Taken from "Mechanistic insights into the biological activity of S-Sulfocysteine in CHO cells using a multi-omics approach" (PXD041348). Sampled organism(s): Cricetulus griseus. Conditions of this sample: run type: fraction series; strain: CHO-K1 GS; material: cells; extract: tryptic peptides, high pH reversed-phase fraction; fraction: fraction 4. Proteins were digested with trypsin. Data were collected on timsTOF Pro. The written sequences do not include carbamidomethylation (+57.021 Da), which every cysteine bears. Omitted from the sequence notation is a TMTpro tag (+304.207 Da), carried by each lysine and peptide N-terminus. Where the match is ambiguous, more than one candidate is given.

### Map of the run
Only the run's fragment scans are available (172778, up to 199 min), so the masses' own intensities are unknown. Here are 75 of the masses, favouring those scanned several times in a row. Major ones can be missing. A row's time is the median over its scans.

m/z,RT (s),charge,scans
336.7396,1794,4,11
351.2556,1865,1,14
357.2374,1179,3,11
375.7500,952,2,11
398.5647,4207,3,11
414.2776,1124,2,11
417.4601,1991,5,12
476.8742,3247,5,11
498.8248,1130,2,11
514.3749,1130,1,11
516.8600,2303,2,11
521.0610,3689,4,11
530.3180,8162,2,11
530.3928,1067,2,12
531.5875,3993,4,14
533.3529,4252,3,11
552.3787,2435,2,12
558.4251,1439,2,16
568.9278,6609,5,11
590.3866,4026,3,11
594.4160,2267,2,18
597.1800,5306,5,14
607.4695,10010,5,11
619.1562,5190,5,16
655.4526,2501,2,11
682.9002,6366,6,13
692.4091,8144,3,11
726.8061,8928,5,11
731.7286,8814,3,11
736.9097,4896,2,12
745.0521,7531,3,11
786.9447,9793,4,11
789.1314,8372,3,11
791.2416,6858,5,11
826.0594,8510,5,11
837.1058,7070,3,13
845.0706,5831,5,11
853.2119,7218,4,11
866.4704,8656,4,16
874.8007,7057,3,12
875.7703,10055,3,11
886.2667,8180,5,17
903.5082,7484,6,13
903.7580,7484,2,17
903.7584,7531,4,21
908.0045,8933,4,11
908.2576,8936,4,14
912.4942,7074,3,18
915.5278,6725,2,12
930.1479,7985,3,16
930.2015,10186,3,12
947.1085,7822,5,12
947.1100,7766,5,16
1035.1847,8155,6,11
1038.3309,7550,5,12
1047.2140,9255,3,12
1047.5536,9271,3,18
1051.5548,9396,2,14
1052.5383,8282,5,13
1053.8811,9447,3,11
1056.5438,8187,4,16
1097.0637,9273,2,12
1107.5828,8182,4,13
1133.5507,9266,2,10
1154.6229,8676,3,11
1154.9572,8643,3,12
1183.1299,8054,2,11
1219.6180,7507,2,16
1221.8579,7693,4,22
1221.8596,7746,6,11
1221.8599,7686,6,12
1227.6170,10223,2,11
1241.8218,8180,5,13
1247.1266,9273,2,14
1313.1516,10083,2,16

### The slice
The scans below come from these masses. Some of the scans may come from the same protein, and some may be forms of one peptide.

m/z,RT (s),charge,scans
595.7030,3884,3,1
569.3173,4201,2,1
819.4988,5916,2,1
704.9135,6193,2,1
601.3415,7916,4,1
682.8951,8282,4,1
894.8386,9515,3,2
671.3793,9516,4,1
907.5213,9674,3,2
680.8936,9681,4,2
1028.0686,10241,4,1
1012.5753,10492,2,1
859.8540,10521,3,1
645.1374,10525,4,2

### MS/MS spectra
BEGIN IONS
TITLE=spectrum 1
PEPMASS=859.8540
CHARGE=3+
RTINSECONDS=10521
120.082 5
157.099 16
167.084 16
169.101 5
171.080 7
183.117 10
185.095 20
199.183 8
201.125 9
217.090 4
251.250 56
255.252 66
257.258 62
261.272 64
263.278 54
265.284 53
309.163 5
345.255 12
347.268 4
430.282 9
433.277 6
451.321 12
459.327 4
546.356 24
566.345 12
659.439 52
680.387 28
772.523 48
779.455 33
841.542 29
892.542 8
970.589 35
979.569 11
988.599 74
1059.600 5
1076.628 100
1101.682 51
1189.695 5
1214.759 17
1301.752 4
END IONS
Candidate: QIIISEIISSLPSIVNDK - 99%
Peak annotations: 451.32 is y1 +K; 566.35 is y2 +D; 680.39 is y3 +N; 779.46 is y4 +V; 892.54 is y5 +I; 979.57 is y6 +S; 1076.63 is y7 +P; 1189.70 is y8 +L; 433.28 is b1 +Q; 546.36 is b2 +I; 659.44 is b3 +I; 772.52 is b4 +I; 988.60 is b6 +SE; 1101.68 is b7 +I; 1214.76 is b8 +I; 1059.60 is y7-NH3; 841.54 is b5-H2O; 970.59 is b6-H2O; 201.13 is internal IS

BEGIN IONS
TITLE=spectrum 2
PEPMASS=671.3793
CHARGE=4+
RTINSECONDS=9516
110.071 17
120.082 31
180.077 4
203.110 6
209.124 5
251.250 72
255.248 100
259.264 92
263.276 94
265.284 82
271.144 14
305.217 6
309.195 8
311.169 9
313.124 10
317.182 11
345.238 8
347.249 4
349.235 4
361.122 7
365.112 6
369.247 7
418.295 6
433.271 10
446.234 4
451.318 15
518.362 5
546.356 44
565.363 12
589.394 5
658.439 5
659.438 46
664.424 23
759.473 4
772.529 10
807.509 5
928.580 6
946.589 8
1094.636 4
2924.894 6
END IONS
Candidate: GAIILSSLLQSCDQEVVNK - 90%
Peak annotations: 451.32 is y1 +K; 565.36 is y2 +N; 664.42 is y3 +V; 433.27 is b2 +GA; 546.36 is b3 +I; 659.44 is b4 +I; 772.53 is b5 +L; 946.59 is b7 +SS; 928.58 is b7-H2O; 518.36 is a3

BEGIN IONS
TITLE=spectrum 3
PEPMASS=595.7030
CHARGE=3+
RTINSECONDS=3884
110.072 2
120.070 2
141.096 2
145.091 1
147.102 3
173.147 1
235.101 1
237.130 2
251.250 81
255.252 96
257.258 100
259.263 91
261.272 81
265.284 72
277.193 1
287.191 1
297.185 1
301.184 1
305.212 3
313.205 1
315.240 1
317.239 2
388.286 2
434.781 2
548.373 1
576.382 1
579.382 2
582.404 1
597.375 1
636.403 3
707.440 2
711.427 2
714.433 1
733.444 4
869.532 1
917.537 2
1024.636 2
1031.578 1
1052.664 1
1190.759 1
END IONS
Candidate: KMPSPGQK - 90%
Peak annotations: 579.38 is y2 +QK; 636.40 is y3 +G; 733.44 is y4 +P; 917.54 is y6 +PS; 434.78 is b2++ +KM; 305.21 is tag ion

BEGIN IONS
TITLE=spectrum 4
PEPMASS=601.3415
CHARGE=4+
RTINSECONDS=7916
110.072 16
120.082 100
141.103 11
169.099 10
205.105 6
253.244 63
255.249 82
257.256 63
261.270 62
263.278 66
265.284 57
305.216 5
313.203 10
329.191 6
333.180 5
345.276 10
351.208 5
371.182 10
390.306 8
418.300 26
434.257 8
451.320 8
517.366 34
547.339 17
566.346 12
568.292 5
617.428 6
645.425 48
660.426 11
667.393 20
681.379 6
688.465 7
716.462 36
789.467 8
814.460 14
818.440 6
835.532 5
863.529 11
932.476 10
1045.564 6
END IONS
Candidate: ELLESISPALLNHLQGHAR - 90%
Peak annotations: 568.29 is y5; 681.38 is y6 +L; 818.44 is y7 +H; 932.48 is y8 +N; 1045.56 is y9 +L; 434.26 is b1 +E; 547.34 is b2 +L; 660.43 is b3 +L; 789.47 is b4 +E; 110.07 is immonium H; 305.22 is tag ion

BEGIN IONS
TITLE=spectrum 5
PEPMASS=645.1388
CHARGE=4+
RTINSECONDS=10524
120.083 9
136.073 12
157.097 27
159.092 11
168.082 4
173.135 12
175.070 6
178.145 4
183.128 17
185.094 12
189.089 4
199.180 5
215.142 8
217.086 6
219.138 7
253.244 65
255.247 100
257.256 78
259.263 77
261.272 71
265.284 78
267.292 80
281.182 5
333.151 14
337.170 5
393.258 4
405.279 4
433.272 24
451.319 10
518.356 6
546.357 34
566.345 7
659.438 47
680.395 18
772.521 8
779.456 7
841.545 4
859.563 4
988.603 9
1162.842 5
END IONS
Same neutral mass as scan 1, at another charge and at about the same time. Recurring here: scan 1's b2, b3, b4, b6, y1, y2, y3 and y4.
Candidate: QIIISEIISSLPSIVNDK - 99%
Peak annotations: 451.32 is y1 +K; 566.35 is y2 +D; 680.40 is y3 +N; 779.46 is y4 +V; 433.27 is b1 +Q; 546.36 is b2 +I; 659.44 is b3 +I; 772.52 is b4 +I; 859.56 is b5 +S; 988.60 is b6 +E; 841.55 is b5-H2O; 405.28 is a1; 518.36 is a2

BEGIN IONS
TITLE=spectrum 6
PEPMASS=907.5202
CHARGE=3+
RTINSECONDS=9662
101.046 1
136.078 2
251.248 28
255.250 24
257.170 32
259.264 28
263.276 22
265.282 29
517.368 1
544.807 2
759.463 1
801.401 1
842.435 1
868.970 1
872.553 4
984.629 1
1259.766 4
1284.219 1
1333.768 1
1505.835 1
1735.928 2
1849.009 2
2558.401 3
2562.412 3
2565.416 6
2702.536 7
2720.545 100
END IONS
Candidate: VINQILTEMDGMSTKK - 90%
Peak annotations: 1259.77 is y6; 1505.84 is y8 +MD; 1735.93 is y10 +TE; 1849.01 is y11 +L; 517.37 is b2 +VI; 759.46 is b4 +NQ; 872.55 is b5 +I; 2720.55 is p

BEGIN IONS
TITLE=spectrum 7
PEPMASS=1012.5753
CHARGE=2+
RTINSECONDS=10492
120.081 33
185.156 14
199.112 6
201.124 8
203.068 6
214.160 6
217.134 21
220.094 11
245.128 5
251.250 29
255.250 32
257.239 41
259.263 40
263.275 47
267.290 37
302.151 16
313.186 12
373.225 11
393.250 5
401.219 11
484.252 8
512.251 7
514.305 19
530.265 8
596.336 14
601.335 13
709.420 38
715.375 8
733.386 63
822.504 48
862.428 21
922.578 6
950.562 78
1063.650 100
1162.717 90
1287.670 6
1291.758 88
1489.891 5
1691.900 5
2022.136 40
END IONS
Candidate: YQLLQLVEPFGVISN - 99%
Peak annotations: 220.09 is y2 +SN; 733.39 is y7; 862.43 is y8 +E; 596.34 is b2 +YQ; 709.42 is b3 +L; 822.50 is b4 +L; 950.56 is b5 +Q; 1063.65 is b6 +L; 1162.72 is b7 +V; 1291.76 is b8 +E; 203.07 is y2-NH3; 715.38 is y7-H2O; 201.12 is internal IS; 217.13 is internal PF-CO; 245.13 is internal PF; 302.15 is internal PFG; 401.22 is internal PFGV; 514.31 is internal PFGVI; 601.34 is internal PFGVIS; 120.08 is immonium F

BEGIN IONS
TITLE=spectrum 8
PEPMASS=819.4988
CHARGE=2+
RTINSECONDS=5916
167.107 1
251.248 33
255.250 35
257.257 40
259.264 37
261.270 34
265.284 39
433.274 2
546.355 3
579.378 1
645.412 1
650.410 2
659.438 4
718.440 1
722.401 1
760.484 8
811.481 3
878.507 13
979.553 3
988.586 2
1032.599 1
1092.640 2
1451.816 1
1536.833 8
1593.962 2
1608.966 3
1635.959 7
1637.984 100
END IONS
Candidate: QILTPMAQK - 90%
Peak annotations: 579.38 is y2 +QK; 650.41 is y3 +A; 878.51 is y5 +PM; 979.55 is y6 +T; 1092.64 is y7 +L; 433.27 is b1 +Q; 546.36 is b2 +I; 659.44 is b3 +L; 760.48 is b4 +T; 988.59 is b6 +PM; 1637.98 is p

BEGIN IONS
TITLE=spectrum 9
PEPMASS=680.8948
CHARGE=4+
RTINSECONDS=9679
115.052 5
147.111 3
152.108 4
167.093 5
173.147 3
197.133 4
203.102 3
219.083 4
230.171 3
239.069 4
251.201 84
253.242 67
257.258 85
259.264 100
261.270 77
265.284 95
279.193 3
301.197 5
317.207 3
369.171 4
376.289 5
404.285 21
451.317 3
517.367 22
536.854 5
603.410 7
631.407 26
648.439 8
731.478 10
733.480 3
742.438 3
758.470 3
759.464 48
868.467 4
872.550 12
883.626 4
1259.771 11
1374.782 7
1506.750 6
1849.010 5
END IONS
Same neutral mass as scan 6, in a different charge state and at about the same time. Shared peaks include that scan's b2, b4, b5, y6 and y11.
Candidate: VINQILTEMDGMSTKK - 99%
Peak annotations: 451.32 is y1 +K; 883.63 is y2 +K; 1259.77 is y6; 1374.78 is y7 +D; 868.47 is y10++ +TEM; 1849.01 is y11 +L; 404.29 is b1 +V; 517.37 is b2 +I; 631.41 is b3 +N; 759.46 is b4 +Q; 872.55 is b5 +I; 742.44 is b4-NH3; 376.29 is a1; 603.41 is a3; 731.48 is a4

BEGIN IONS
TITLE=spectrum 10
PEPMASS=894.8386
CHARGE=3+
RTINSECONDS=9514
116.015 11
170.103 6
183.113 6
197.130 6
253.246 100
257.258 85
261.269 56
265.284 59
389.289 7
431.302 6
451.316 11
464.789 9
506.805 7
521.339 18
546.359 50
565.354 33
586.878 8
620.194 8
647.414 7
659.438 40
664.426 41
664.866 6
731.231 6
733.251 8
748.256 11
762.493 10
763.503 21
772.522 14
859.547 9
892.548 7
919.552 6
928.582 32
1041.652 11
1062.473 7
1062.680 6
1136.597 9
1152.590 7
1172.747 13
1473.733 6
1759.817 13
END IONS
Same neutral mass as scan 2, at another charge and at about the same time. Recurring here: that scan's b3, b4, b5, y1, y2 and y3.
Candidate: GAIILSSLLQSCDQEVVNK - 99%
Peak annotations: 451.32 is y1 +K; 565.35 is y2 +N; 664.43 is y3 +V; 763.50 is y4 +V; 892.55 is y5 +E; 546.36 is b3 +GAI; 659.44 is b4 +I; 772.52 is b5 +L; 859.55 is b6 +S; 1172.75 is b9 +SLL; 647.41 is y3-NH3; 928.58 is b7-H2O; 1041.65 is b8-H2O

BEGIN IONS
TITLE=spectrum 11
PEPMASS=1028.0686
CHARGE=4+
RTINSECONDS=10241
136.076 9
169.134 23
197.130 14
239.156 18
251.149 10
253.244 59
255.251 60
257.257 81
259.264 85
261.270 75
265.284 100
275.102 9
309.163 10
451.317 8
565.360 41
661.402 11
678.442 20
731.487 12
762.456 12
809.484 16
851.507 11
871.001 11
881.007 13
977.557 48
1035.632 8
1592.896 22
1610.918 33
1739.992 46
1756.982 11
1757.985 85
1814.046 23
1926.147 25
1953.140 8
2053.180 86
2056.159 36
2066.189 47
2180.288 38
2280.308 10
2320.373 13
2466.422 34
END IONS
Candidate: KDDLLQTTSFPVLLTQGLESNDFEMLNK - 90%
Peak annotations: 451.32 is y1 +K; 565.36 is y2 +N; 678.44 is y3 +L; 809.48 is y4 +M; 661.40 is b6++; 762.46 is b8++ +TT; 1610.92 is b9 +S; 1757.99 is b10 +F; 977.56 is b12++ +PV; 2180.29 is b14 +LL; 2466.42 is b17 +TQG; 1592.90 is b9-H2O; 1739.99 is b10-H2O

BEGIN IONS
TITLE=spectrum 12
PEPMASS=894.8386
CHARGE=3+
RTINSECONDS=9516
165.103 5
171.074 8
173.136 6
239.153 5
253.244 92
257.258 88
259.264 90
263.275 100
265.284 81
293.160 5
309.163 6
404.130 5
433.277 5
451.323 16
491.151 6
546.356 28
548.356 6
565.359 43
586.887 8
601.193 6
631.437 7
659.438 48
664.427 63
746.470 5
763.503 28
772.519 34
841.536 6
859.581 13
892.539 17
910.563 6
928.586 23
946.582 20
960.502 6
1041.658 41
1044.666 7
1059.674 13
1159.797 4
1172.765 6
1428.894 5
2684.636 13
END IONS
The same precursor as scan 10 and at about the same time. The peaks in common include scan 10's b4, b5, b9, y1, y2, y3, y4 and y5.
Candidate: GAIILSSLLQSCDQEVVNK - 99%
Peak annotations: 451.32 is y1 +K; 565.36 is y2 +N; 664.43 is y3 +V; 763.50 is y4 +V; 892.54 is y5 +E; 433.28 is b2 +GA; 546.36 is b3 +I; 659.44 is b4 +I; 772.52 is b5 +L; 946.58 is b7 +SS; 1059.67 is b8 +L; 1172.77 is b9 +L; 746.47 is y4-NH3; 841.54 is b6-H2O; 928.59 is b7-H2O; 1041.66 is b8-H2O; 491.15 is internal QSCD

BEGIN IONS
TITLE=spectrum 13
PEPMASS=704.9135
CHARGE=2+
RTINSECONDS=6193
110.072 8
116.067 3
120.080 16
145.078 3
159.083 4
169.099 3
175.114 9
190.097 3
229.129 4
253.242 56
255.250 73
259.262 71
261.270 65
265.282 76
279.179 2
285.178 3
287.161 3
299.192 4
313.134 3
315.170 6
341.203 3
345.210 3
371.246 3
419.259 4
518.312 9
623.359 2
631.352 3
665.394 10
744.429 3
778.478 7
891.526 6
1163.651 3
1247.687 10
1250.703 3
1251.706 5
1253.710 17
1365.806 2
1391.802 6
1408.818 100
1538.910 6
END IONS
Candidate: NVFIIGATNR - 50%
Peak annotations: 631.35 is y6; 744.43 is y7 +I; 419.26 is b1 +N; 665.39 is b3 +VF; 778.48 is b4 +I; 1408.82 is p; 120.08 is immonium F

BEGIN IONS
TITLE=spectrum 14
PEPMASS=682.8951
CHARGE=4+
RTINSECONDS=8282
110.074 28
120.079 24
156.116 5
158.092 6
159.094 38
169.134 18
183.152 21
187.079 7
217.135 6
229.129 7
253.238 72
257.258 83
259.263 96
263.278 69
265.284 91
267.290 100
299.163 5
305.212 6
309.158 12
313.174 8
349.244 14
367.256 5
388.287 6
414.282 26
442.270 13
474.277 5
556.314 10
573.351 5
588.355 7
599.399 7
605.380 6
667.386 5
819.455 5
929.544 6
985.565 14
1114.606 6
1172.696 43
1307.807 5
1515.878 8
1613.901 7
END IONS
Candidate: HNPSKPVFVEGPFPLWLR - 90%
Peak annotations: 474.28 is y3 +WLR; 985.57 is y8; 1114.61 is y9 +E; 442.27 is b1 +H; 556.31 is b2 +N; 1172.70 is b5 +PSK; 1515.88 is b8 +PVF; 158.09 is y1-NH3; 229.13 is y3-NH3++; 667.39 is y5-NH3; 414.28 is a1; 110.07 is immonium H; 120.08 is immonium F; 159.09 is immonium W; 305.21 is tag ion

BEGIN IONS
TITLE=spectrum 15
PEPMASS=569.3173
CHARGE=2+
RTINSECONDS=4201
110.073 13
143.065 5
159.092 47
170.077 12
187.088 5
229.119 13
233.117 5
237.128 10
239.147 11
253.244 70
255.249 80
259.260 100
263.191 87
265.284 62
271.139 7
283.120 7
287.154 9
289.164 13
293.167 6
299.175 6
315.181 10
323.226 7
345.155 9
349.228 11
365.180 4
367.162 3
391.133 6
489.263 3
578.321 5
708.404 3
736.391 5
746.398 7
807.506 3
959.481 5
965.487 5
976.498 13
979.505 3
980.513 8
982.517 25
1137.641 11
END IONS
Candidate: SWASINR - 90%
Peak annotations: 289.16 is y2 +NR; 746.40 is y6; 578.32 is b2 +SW; 736.39 is b4 +AS; 708.40 is a4; 1137.64 is p; 159.09 is immonium W

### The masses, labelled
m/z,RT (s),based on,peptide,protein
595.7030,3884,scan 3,KMPSPGQK,Wdr43
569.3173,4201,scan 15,SWASINR,Pum3
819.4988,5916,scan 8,QILTPMAQK,Pum3
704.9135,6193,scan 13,NVFIIGATNR (only a guess),"GPI ethanolamine phosphate transferase 3, catalytic subunit (G3HN14), if the peptide is right"
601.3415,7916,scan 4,ELLESISPALLNHLQGHAR,Pum3
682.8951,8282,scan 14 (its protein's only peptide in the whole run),HNPSKPVFVEGPFPLWLR,Ecsit (rests on one peptide)
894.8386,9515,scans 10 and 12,GAIILSSLLQSCDQEVVNK,Pum3
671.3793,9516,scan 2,GAIILSSLLQSCDQEVVNK,Pum3
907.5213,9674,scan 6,VINQILTEMDGMSTKK,"GPI ethanolamine phosphate transferase 3, catalytic subunit (G3HN14)"
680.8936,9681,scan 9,VINQILTEMDGMSTKK,"GPI ethanolamine phosphate transferase 3, catalytic subunit (G3HN14)"
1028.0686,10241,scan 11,KDDLLQTTSFPVLLTQGLESNDFEMLNK,Wdr43
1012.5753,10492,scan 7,YQLLQLVEPFGVISN,Matr3
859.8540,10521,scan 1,QIIISEIISSLPSIVNDK,Pum3
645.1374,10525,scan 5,QIIISEIISSLPSIVNDK,Pum3

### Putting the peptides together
- Scans 1, 2, 4, 5, 8, 10, 12 and 15: 5 peptides of Pumilio homolog 3 (Pum3, A0A9J7GRI4). These scans cover residues 325-333, 433-450, 495-513 and 606-631 of its 662 residues.
- Scans 3 and 11: 2 peptides of WD repeat-containing protein 43 (Wdr43, A0A8C2QNL9). These scans cover residues 453-480 and 587-594 of its 679 residues.